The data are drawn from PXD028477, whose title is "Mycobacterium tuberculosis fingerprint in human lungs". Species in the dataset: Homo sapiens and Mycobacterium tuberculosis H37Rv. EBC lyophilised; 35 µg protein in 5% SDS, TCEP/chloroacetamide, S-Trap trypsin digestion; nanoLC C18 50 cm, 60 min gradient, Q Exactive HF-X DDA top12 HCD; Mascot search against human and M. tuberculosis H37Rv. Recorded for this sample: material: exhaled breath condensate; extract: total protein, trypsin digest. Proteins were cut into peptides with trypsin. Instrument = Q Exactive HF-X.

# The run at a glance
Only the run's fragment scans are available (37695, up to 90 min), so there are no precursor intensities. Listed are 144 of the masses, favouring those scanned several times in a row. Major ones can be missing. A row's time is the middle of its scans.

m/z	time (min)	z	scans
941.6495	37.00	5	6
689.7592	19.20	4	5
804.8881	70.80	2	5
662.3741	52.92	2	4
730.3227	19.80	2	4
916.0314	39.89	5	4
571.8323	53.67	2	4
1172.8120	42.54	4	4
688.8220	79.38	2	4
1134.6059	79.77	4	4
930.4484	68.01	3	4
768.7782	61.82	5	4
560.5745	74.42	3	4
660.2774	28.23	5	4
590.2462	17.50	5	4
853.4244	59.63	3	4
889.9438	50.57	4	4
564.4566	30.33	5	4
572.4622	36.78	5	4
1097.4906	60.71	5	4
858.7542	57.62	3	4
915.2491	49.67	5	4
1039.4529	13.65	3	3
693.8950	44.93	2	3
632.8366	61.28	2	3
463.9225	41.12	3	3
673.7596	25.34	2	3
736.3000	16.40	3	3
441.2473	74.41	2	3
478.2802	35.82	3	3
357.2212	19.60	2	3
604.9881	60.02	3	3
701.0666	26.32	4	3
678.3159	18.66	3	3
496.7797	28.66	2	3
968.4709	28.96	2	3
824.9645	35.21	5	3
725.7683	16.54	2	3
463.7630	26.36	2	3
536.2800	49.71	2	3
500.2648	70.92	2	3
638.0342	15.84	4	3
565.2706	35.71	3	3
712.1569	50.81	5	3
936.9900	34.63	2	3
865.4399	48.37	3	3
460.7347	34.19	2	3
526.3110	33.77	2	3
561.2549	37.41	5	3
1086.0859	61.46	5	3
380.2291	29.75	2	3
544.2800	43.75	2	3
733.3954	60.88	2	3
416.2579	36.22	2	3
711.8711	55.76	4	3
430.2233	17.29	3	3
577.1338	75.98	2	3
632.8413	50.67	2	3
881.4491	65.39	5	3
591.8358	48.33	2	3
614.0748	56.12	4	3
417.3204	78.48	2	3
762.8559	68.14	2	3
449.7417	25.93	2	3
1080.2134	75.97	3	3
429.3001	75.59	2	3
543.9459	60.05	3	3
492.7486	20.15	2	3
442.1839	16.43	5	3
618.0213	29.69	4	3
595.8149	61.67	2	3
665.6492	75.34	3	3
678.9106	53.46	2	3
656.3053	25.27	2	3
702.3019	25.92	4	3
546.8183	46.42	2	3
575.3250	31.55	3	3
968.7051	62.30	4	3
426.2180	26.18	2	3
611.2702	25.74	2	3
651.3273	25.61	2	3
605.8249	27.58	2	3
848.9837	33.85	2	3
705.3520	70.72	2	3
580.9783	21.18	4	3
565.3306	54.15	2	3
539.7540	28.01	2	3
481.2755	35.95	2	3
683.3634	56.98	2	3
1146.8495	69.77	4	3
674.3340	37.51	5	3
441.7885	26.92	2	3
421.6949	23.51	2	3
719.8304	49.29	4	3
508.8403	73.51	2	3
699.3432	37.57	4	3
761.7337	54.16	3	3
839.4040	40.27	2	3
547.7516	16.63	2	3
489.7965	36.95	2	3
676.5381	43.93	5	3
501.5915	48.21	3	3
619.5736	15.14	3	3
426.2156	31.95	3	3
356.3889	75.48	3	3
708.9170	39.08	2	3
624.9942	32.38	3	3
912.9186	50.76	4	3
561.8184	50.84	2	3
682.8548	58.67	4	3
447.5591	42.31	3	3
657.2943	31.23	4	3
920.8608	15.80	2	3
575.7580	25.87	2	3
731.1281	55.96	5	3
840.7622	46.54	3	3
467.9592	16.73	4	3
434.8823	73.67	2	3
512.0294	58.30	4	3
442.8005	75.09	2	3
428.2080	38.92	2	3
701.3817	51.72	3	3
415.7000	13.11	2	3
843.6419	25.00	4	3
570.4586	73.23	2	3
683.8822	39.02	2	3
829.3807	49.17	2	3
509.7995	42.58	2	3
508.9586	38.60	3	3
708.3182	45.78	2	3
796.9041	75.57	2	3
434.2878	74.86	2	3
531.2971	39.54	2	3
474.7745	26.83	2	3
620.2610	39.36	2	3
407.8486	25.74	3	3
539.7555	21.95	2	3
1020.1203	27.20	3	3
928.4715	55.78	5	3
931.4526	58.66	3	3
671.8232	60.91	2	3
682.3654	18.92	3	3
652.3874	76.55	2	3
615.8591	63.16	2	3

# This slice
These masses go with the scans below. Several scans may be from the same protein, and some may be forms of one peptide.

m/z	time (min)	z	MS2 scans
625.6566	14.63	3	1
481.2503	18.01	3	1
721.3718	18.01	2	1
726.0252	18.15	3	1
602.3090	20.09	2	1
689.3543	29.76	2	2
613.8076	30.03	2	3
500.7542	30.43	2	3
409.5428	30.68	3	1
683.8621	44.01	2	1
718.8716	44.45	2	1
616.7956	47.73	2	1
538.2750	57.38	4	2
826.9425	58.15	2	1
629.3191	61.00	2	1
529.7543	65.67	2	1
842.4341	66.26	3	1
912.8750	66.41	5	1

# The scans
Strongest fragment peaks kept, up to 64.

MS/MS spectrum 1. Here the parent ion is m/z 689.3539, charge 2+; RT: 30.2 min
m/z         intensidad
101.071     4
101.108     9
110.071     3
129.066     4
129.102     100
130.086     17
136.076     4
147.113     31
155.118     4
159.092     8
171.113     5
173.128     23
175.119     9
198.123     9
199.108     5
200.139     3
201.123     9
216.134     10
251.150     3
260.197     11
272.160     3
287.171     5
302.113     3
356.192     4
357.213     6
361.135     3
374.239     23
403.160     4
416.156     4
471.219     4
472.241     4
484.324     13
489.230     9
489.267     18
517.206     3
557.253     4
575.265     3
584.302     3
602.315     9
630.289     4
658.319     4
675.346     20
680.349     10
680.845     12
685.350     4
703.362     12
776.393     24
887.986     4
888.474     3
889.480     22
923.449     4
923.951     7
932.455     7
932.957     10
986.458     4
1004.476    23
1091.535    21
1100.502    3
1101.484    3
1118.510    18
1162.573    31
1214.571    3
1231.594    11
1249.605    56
Peptide: KSASDLTWDNLK
Conf.: 99%
Source protein: Serotransferrin (TF, P02787)
Peak identities:
101.11  a1
129.10  y1-H2O
130.09  y1-NH3
147.11  y1
159.09  imm W
198.12  b2-H2O
199.11  b2-NH3
216.13  b2
260.20  y2
287.17  b3
302.11  internal WD
356.19  b4-H2O
357.21  y3-NH3
361.14  internal SASD
374.24  y3
403.16  internal TWD
416.16  internal WDN
471.22  b5-H2O
472.24  y4-NH3
489.23  b5
489.27  y4
517.21  internal TWDN
584.30  b6-H2O
602.32  b6
658.32  y5-NH3
675.35  y5
680.35  precursor-H2O++
680.85  precursor-NH3++
685.35  b7-H2O
703.36  b7
776.39  y6
889.48  y7
986.46  b9-H2O
1004.48  b9
1091.54  y9
1100.50  b10-H2O
1101.48  b10-NH3
1118.51  b10
1162.57  y10
1214.57  b11-NH3
1231.59  b11
1249.61  y11

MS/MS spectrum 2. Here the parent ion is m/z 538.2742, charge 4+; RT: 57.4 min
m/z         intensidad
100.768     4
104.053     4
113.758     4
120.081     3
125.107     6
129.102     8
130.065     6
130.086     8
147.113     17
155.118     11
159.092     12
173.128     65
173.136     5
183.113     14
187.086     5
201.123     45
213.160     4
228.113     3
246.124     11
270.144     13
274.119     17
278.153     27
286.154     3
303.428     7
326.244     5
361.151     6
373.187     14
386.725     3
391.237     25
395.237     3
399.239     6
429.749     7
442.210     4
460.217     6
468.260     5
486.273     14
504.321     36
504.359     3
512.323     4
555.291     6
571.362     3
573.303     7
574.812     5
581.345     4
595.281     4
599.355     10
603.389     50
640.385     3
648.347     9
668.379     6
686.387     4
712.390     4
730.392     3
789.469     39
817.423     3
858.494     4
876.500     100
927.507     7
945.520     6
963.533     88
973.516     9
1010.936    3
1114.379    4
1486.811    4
Peptide: no reliable match
A peptide near this m/z would explain some peaks: LSSWVLLMK (2+, m/z 538.81): y1 147.11, b2 201.12, y2 278.15, y3 391.24, y4 504.32, b5 573.30, y5 603.39, b6 686.39, y6 789.47, y7 876.50, y8 963.53

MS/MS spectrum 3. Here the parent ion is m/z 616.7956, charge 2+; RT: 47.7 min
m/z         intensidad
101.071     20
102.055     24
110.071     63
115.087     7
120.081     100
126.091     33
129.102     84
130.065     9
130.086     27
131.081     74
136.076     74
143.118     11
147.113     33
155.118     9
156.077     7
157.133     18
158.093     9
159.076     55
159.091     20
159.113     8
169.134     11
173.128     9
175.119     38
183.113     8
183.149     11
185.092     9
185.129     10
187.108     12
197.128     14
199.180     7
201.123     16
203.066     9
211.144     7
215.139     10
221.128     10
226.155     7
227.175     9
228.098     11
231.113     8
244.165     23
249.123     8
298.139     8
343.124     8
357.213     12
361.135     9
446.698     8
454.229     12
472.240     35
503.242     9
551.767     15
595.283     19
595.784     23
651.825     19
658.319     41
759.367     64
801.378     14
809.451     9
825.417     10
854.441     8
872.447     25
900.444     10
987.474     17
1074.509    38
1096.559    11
Peptide: SASDLTWDN(-nh3)LK
Conf.: 75%
Source protein: Serotransferrin (TF, P02787), if the peptide is right
Peak identities:
129.10  y1-H2O
130.09  y1-NH3
131.08  a2
147.11  y1
159.08  b2
159.09  imm W
228.10  b3-H2O
343.12  b4-H2O
357.21  y3
361.14  b4
454.23  y4-H2O
472.24  y4
658.32  y5
759.37  y6
854.44  y7-H2O
872.45  y7
987.47  y8
1074.51  y9

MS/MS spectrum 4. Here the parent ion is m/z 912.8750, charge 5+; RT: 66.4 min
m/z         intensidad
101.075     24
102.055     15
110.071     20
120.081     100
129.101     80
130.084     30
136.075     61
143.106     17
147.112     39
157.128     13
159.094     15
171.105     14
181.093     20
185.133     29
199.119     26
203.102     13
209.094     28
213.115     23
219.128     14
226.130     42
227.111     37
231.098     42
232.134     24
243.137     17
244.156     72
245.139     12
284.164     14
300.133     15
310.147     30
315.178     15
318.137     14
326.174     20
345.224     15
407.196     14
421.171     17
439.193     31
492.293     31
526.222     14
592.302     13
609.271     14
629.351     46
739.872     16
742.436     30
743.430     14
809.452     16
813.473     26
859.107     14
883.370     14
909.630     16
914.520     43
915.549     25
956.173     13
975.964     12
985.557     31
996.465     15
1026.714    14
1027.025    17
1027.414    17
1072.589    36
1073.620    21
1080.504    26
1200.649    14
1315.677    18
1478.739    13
Peptide: EPTESTQQLNKPEVLEVTLN(deam)RPFLFAVYDQSATALHFLGR
Conf.: 25%
Other contenders: EPTESTQQLNKPEVLEVTLNRPFLFAVYDQSATALHFLGR as its M+1 isotope (25%); EPTESTQQLN(deam)KPEVLEVTLNRPFLFAVYDQSATALHFLGR (20%)
Source protein: Angiotensinogen (AGT, P01019), if the peptide is right
Peak identities under the best match:
102.06  a1
110.07  imm H
120.08  imm F
136.08  imm Y
209.09  b2-H2O
315.18  y5++
345.22  y3
492.29  y4
629.35  y5
739.87  y13++
742.44  y6
813.47  y7
914.52  y8
956.17  y25+++
985.56  y9
996.47  b9-H2O
1072.59  y10
1200.65  y11
1315.68  y12
1478.74  y13

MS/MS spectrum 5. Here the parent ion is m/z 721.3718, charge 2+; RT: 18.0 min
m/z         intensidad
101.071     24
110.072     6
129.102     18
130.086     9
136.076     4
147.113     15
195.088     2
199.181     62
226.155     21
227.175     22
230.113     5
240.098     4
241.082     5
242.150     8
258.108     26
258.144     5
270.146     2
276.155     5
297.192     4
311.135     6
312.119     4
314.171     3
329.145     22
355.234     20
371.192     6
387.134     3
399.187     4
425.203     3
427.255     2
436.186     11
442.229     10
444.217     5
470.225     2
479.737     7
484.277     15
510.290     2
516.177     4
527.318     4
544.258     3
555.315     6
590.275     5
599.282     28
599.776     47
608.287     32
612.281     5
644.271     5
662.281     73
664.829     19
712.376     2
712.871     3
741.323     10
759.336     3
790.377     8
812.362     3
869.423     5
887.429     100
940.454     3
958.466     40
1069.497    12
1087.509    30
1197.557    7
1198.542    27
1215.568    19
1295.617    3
Peptide: LIQEAPKPEC(cam)EK
Conf.: 99%
Source protein: C4b-binding protein beta chain (C4BPB, P20851)
Peak identities:
101.07  imm Q
129.10  y1-H2O
130.09  y1-NH3
147.11  y1
199.18  a2
226.16  internal PK
227.18  b2
230.11  internal QE-CO
240.10  internal QE-H2O
242.15  internal IQ
258.11  internal QE
258.14  y2-H2O
276.16  y2
297.19  internal APK
311.14  internal QEA-H2O
329.15  internal QEA
355.23  b3
371.19  internal IQE
387.13  internal PEC(cam)
436.19  y3
442.23  internal IQEA
444.22  y7++
479.74  y8++
484.28  b4
516.18  internal PEC(cam)E
527.32  a5
544.26  y9++
555.32  b5
599.28  y10-H2O++
599.78  y10-NH3++
608.29  y10++
612.28  internal PKPEC(cam)
644.27  y5-H2O
662.28  y5
664.83  y11++
741.32  internal PKPEC(cam)E
790.38  y6
869.42  y7-H2O
887.43  y7
940.45  y8-H2O
958.47  y8
1069.50  y9-H2O
1087.51  y9
1197.56  y10-H2O
1198.54  y10-NH3
1215.57  y10

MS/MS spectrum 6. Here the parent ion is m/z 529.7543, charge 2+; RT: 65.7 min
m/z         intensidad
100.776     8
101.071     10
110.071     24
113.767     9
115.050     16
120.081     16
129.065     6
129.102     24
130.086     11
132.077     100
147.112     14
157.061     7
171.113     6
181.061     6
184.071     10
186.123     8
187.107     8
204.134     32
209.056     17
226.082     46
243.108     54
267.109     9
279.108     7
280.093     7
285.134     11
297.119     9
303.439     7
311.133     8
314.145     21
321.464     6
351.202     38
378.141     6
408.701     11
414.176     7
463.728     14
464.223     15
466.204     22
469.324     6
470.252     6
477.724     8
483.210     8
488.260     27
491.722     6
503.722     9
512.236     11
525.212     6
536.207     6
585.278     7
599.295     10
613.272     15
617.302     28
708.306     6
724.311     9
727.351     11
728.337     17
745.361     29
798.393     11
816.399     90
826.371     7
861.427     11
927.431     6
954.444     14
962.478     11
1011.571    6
Peptide: NQAQEHFGK
Conf.: 99%
Source protein: Serotransferrin (TF, P02787)
Peak identities:
101.07  imm Q
110.07  imm H
120.08  imm F
129.10  y1-H2O
130.09  y1-NH3
147.11  y1
186.12  y2-H2O
187.11  y2-NH3
204.13  y2
226.08  b2-NH3
243.11  b2
267.11  internal EH
285.13  internal HF
297.12  b3-NH3
314.15  b3
351.20  y3
408.70  y7++
414.18  internal EHF
463.73  y8-H2O++
464.22  y8-NH3++
466.20  internal AQEH
470.25  y4-H2O
488.26  y4
599.30  y5-H2O
617.30  y5
708.31  b6
727.35  y6-H2O
728.34  y6-NH3
745.36  y6
798.39  y7-H2O
816.40  y7
927.43  y8-NH3

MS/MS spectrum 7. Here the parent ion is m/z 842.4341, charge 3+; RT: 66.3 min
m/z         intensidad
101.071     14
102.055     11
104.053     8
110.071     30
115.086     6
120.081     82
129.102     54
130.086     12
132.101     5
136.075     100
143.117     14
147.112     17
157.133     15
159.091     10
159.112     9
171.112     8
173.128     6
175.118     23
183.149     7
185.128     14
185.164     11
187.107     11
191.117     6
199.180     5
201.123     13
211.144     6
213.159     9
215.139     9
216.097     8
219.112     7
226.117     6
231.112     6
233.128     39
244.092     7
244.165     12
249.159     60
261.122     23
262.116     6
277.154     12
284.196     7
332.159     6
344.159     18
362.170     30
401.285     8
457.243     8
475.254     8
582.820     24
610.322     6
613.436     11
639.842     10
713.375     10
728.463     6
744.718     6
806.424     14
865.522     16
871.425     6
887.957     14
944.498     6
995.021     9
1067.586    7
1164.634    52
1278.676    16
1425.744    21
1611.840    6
Peptide: YIPYTLYSVFNPSDHDLVLIR
Conf.: 90%
Source protein: Hepatocyte growth factor activator serine protease (HGFAC, Q04756)
Peak identities:
110.07  imm H
120.08  imm F
136.08  imm Y
159.11  internal SV-CO
175.12  y1
183.15  internal IP-CO
185.16  internal LV-CO
187.11  internal SV
211.14  internal IP
213.16  internal LV
215.14  internal TL
233.13  internal PY-CO
249.16  a2
261.12  internal PY
262.12  internal FN
277.15  b2
344.16  internal PYT-H2O
362.17  internal PYT
401.29  y3
475.25  internal IPYT
582.82  y10++
613.44  y5
639.84  y11++
713.38  y12++
728.46  y6
806.42  y14++
865.52  y7
887.96  y15++
944.50  y16++
995.02  y17++
1067.59  y9
1164.63  y10
1278.68  y11
1425.74  y12
1611.84  y14

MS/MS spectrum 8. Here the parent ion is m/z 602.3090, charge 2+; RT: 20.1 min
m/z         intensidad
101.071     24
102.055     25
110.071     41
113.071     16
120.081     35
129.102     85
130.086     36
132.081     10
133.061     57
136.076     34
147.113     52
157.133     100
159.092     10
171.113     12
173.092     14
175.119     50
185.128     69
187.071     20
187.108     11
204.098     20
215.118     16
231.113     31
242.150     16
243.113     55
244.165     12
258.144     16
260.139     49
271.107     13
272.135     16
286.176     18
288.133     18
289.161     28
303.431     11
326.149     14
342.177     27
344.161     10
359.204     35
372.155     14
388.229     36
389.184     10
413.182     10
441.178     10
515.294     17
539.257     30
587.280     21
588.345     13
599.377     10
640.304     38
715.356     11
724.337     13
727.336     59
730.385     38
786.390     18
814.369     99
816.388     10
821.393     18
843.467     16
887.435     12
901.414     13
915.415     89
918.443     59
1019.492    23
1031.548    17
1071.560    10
Peptide: AITPPHPASQAN
Conf.: 99%
Source protein: Fibulin-1 (FBLN1, P23142)
Peak identities:
101.07  imm Q
110.07  imm H
133.06  y1
157.13  a2
185.13  b2
187.07  y2-NH3
204.10  y2
286.18  b3
587.28  y6
724.34  y7
821.39  y8
901.41  y9-NH3
918.44  y9
1019.49  y10
1071.56  b11

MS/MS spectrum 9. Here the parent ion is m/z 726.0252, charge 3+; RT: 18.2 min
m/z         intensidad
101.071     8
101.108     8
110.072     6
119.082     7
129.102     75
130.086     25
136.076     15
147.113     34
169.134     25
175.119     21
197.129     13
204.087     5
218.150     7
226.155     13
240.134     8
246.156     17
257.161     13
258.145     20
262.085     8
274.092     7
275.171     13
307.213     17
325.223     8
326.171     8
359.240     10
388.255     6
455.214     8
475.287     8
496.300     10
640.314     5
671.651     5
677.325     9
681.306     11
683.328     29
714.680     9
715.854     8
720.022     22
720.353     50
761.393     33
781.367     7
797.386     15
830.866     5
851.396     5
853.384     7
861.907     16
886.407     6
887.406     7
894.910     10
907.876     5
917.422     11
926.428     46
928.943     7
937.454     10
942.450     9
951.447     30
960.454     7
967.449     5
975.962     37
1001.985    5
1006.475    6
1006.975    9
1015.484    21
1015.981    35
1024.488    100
Peptide: KPVEEYANC(cam)HLARAPNHAV
Conf.: 90%
Source protein: Serotransferrin (TF, P02787)
Peak identities:
101.11  a1
110.07  imm H
136.08  imm Y
169.13  internal PV-CO
197.13  internal PV
226.16  b2
307.21  b3-H2O
325.22  b3
326.17  internal PVE
455.21  internal PVEE
683.33  y18+++
715.85  y13++
720.02  precursor-H2O+++
720.35  precursor-NH3+++
797.39  y14++
861.91  y15++
926.43  y16++
967.45  y17-NH3++
975.96  y17++
1015.48  y18-H2O++
1015.98  y18-NH3++
1024.49  y18++

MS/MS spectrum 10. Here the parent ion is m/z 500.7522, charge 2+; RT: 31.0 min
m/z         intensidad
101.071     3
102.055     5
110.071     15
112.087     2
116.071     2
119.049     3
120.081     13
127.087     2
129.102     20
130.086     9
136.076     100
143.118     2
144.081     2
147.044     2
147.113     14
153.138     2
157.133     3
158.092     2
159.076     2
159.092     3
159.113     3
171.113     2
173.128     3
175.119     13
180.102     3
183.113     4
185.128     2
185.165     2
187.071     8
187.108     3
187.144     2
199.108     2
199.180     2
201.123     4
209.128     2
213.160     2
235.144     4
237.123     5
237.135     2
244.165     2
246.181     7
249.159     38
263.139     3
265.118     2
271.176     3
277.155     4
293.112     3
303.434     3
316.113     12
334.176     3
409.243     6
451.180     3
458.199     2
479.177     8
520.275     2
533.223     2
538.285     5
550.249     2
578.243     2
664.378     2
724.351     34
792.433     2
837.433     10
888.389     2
Peptide: YLGEEYVK
Conf.: 99%
Source protein: Serotransferrin (TF, P02787)
Peak identities:
102.06  imm E
129.10  y1-H2O
130.09  y1-NH3
136.08  imm Y
143.12  internal LG-CO
147.11  y1
159.08  internal GE-CO
171.11  internal LG
187.07  internal GE
235.14  internal YV-CO
246.18  y2
249.16  a2
263.14  internal YV
265.12  internal EY-CO
277.16  b2
293.11  internal EY
316.11  internal GEE
334.18  b3
409.24  y3
479.18  internal GEEY
520.28  y4-H2O
538.29  y4
724.35  y6
837.43  y7

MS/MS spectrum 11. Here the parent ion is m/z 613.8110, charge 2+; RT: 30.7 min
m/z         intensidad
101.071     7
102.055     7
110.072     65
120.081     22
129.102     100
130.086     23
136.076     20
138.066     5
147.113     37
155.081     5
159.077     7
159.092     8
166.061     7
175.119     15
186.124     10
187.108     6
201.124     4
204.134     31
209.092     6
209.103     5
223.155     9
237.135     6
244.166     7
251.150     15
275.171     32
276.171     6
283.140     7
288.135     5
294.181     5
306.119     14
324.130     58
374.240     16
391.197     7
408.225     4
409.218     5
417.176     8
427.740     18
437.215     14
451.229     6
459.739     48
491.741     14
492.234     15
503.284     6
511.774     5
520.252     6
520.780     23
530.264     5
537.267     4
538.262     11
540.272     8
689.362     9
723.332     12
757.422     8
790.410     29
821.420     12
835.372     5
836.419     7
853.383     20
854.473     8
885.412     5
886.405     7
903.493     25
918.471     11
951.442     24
Peptide: DAHLTWEVAGK
Conf.: 99%
Source protein: Immunoglobulin delta heavy chain (P0DOX3) (or a close relative)
Peak identities:
102.06  imm E
110.07  imm H
129.10  y1-H2O
130.09  y1-NH3
147.11  y1
159.08  a2
159.09  imm W
186.12  y2-H2O
187.11  y2-NH3
204.13  y2
209.10  internal AH
223.16  internal HL-CO
251.15  internal HL
275.17  y3
288.14  internal TW
306.12  b3-H2O
324.13  b3
374.24  y4
409.22  a4
417.18  internal TWE
437.22  b4
503.28  y5
511.77  y9-H2O++
520.25  b5-H2O
520.78  y9++
530.26  internal LTWE
538.26  b5
689.36  y6
790.41  y7
835.37  b7-H2O
853.38  b7
903.49  y8

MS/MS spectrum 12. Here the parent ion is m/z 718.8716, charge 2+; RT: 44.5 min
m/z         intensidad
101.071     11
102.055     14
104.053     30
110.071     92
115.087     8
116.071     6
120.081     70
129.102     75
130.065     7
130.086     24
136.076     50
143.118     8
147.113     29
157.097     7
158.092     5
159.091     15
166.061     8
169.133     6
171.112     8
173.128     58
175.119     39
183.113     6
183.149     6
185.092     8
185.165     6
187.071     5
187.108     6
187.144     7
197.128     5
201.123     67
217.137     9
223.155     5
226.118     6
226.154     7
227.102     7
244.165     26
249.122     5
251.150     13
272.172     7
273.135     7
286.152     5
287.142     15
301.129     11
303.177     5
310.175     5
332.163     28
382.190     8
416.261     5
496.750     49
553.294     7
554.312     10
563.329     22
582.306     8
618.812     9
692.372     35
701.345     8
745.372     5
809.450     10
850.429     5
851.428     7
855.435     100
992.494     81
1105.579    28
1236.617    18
Peptide: SLMLHYEFLQR
Conf.: 99%
Source protein: Complement component C8 beta chain (C8B, P07358)
Peak identities:
101.07  imm Q
102.06  imm E
104.05  imm M
110.07  imm H
120.08  imm F
136.08  imm Y
158.09  y1-NH3
173.13  a2
175.12  y1
183.11  b2-H2O
201.12  b2
223.16  internal LH-CO
251.15  internal LH
273.14  internal HY-CO
286.15  y2-NH3
301.13  internal HY
303.18  y2
332.16  b3
382.19  internal MLH
416.26  y3
496.75  y7++
553.29  y8++
554.31  a5
563.33  y4
582.31  b5
618.81  y9++
692.37  y5
745.37  b6
855.44  y6
992.49  y7
1105.58  y8
1236.62  y9

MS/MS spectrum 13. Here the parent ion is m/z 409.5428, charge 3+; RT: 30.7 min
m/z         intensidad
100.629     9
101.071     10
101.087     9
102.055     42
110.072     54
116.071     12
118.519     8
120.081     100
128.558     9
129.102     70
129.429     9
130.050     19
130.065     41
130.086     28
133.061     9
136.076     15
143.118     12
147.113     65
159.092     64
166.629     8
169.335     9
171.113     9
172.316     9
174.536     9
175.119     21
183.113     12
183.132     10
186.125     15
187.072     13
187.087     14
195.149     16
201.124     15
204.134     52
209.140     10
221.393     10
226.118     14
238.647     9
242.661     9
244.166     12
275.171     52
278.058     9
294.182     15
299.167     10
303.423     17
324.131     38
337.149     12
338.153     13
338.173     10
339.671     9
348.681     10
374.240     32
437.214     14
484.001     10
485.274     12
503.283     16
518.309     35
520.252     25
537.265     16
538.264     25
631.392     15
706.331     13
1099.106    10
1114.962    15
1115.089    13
The same neutral mass as scan 11, at another charge and at about the same time. Shared peaks include that scan's b3, b4, b5, y1, y2, y3, y4 and y5.
Peptide: DAHLTWEVAGK
Conf.: 99%
Source protein: Immunoglobulin delta heavy chain (P0DOX3) (or a close relative)
Peak identities:
102.06  imm E
110.07  imm H
129.10  y1-H2O
130.09  y1-NH3
147.11  y1
159.09  imm W
186.13  y2-H2O
187.07  b2
204.13  y2
275.17  y3
324.13  b3
374.24  y4
437.21  b4
485.27  y5-H2O
503.28  y5
520.25  b5-H2O
538.26  b5
706.33  b6-H2O

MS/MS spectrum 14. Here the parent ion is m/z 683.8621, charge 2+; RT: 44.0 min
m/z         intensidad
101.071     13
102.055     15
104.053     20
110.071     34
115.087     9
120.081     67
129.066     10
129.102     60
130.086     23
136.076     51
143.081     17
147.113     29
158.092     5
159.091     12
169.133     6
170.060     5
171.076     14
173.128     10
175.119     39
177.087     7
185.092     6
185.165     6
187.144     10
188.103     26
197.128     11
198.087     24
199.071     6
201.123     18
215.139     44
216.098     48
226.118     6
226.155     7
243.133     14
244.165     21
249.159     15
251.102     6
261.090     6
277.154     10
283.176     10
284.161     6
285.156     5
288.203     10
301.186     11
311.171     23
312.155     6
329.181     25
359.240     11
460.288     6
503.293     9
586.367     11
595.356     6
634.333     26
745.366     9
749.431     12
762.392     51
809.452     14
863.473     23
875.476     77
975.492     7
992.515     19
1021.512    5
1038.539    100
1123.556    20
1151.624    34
Peptide: NTLYLQMGSLRA
Conf.: 99%
Source protein: Immunoglobulin heavy variable 3-64 (IGHV3-64, A0A075B6Q5)
Peak identities:
101.07  imm Q
104.05  imm M
136.08  imm Y
173.13  internal SL-CO
187.14  internal TL-CO
188.10  a2
197.13  internal TL-H2O
198.09  b2-H2O
199.07  b2-NH3
201.12  internal SL
215.14  internal TL
216.10  b2
249.16  internal LY-CO
277.15  internal LY
301.19  a3
311.17  b3-H2O
312.16  b3-NH3
329.18  b3
359.24  y3
503.29  y5
634.33  y6
745.37  y7-NH3
762.39  y7
875.48  y8
1021.51  y9-NH3
1038.54  y9
1151.62  y10

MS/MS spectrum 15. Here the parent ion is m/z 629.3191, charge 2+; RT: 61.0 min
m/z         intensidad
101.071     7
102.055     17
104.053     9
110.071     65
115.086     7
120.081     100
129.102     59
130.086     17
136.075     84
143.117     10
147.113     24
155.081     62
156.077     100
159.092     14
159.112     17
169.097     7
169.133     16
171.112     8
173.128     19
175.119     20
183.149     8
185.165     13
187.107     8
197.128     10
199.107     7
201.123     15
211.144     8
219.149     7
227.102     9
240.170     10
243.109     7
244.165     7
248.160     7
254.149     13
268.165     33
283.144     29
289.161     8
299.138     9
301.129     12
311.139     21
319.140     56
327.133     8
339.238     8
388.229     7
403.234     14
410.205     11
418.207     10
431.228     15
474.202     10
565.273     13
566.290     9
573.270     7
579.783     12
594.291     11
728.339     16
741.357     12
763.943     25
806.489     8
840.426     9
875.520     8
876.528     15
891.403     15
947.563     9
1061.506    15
Peptide: VPGLYYFVYH
Conf.: 99%
Source protein: Complement C1q subcomponent subunit C (C1QC, P02747)
Peak identities:
110.07  imm H
120.08  imm F
136.08  imm Y
143.12  internal GL-CO
155.08  internal PG
156.08  y1
169.13  a2
171.11  internal GL
197.13  b2
254.15  b3
268.17  internal PGL
283.14  internal YF-CO
299.14  internal YY-CO
301.13  y2-H2O
311.14  internal YF
319.14  y2
327.13  internal YY
410.21  internal YFV
418.21  y3
431.23  internal PGLY
474.20  internal YYF
565.27  y4
573.27  internal YYFV
579.78  y9++
594.29  internal PGLYY
728.34  y5
741.36  internal PGLYYF
840.43  b7
891.40  y6
1061.51  y8

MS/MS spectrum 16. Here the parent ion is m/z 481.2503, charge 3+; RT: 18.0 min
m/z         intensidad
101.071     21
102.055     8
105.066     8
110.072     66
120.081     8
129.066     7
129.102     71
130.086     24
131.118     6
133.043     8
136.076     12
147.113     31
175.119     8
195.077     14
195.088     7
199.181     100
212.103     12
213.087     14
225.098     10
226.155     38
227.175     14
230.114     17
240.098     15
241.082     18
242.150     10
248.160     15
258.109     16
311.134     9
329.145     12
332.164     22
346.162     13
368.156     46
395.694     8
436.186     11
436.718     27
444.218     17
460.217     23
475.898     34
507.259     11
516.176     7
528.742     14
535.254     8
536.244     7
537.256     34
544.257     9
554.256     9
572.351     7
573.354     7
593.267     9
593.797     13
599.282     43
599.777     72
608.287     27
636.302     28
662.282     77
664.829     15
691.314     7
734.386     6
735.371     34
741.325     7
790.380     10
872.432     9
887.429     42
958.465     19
The same neutral mass as scan 5, in a different charge state and at about the same time. The peaks in common include that scan's y5, y6, y7, y7++, y8, y9++, y10++ and y11++.
Peptide: LIQEAPKPEC(cam)EK
Conf.: 99%
Source protein: C4b-binding protein beta chain (C4BPB, P20851)
Peak identities:
101.07  imm Q
102.06  imm E
129.10  y1-H2O
130.09  y1-NH3
133.04  imm C(cam)
147.11  y1
199.18  a2
227.18  b2
311.13  internal QEA-H2O
329.15  internal QEA
395.69  y6++
436.19  y3
444.22  y7++
516.18  internal PEC(cam)E
535.25  y9-H2O++
544.26  y9++
599.28  y10-H2O++
599.78  y10-NH3++
608.29  y10++
662.28  y5
664.83  y11++
741.33  internal PKPEC(cam)E
790.38  y6
887.43  y7
958.47  y8
Probable co-eluting peptide: QEINSHVEMQTK (3+, m/z 481.90): y2 248.16, b2 258.11, y4 507.26, y5 636.30, y6 735.37, y7 872.43

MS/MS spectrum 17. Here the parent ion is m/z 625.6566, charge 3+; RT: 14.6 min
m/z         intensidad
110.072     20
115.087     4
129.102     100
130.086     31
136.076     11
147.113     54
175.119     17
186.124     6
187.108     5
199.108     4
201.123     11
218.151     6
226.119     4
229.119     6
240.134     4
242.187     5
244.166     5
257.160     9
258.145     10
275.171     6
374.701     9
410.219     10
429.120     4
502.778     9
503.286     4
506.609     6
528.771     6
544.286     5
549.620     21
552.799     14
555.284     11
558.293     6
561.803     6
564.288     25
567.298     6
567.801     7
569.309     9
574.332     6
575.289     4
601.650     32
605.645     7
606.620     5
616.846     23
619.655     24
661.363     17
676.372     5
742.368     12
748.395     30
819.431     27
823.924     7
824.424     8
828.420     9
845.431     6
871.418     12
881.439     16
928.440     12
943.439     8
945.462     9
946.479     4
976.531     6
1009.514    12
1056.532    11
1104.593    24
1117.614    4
Peptide: LNYC(cam)RHVLAAW(diox)ALGAK
Conf.: 85%
Source protein: Dopamine beta-hydroxylase (DBH, P09172)
Peak identities:
110.07  imm H
129.10  y1-H2O
130.09  y1-NH3
136.08  imm Y
147.11  y1
201.12  y2-NH3
218.15  y2
257.16  y3-H2O
258.15  y3-NH3
275.17  y3
374.70  y7++
410.22  y8++
528.77  b8++
555.28  b9-H2O++
564.29  b9++
619.66  precursor-H2O+++
748.40  y7
819.43  y8
824.42  y14++
881.44  y15++
943.44  b7
1056.53  b8

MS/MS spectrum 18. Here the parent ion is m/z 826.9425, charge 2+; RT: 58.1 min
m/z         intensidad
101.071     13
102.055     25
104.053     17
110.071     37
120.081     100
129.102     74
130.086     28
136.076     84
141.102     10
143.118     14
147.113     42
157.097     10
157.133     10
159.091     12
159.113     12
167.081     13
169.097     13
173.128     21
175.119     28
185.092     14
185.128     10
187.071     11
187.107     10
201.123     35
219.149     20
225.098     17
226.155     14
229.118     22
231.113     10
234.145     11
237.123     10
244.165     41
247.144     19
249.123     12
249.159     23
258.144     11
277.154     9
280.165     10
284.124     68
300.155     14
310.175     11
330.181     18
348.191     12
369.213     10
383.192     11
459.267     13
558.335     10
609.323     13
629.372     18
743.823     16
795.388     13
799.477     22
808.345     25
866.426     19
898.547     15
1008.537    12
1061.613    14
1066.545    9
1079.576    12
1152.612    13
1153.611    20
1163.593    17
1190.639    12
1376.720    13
Peptide: YLGEEYVK(ac)AVGNLR
Conf.: 40%
Source protein: Serotransferrin (TF, P02787), if the peptide is right
Peak identities:
102.06  imm E
136.08  imm Y
143.12  imm K(ac)
175.12  y1
249.16  a2
277.15  b2
300.16  internal LGE
459.27  y4
558.34  y5
629.37  y6
799.48  y7
898.55  y8
1061.61  y9
1376.72  y12

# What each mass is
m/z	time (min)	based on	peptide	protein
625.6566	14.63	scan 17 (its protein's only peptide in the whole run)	LNYC(cam)RHVLAAW(diox)ALGAK	DBH (rests on one peptide)
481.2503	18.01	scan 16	LIQEAPKPEC(cam)EK	C4BPB
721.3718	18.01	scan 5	LIQEAPKPEC(cam)EK	C4BPB
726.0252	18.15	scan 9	KPVEEYANC(cam)HLARAPNHAV	TF
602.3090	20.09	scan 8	AITPPHPASQAN	FBLN1
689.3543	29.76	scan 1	KSASDLTWDNLK	TF
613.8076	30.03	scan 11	DAHLTWEVAGK	Immunoglobulin delta heavy chain (P0DOX3) (or a close relative)
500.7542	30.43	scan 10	YLGEEYVK	TF
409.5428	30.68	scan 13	DAHLTWEVAGK	Immunoglobulin delta heavy chain (P0DOX3) (or a close relative)
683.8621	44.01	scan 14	NTLYLQMGSLRA	IGHV3-64
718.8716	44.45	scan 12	SLMLHYEFLQR	C8B
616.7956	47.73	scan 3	SASDLTWDN(-nh3)LK (uncertain)	TF, if the peptide is right
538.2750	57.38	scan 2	unknown	-
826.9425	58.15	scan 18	YLGEEYVK(ac)AVGNLR (only a guess)	TF, if the peptide is right
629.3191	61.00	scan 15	VPGLYYFVYH	C1QC
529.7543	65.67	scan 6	NQAQEHFGK	TF
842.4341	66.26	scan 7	YIPYTLYSVFNPSDHDLVLIR	HGFAC
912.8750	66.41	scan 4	EPTESTQQLNKPEVLEVTLN(deam)RPFLFAVYDQSATALHFLGR (only a guess)	AGT, if the peptide is right

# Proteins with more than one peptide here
- Scans 1, 6, 9 and 10: 4 peptides of Serotransferrin (TF, P02787). These scans cover residues 287-295, 453-464, 588-606 and 669-676 of its 698 residues. Scans 3 and 18 may belong here too.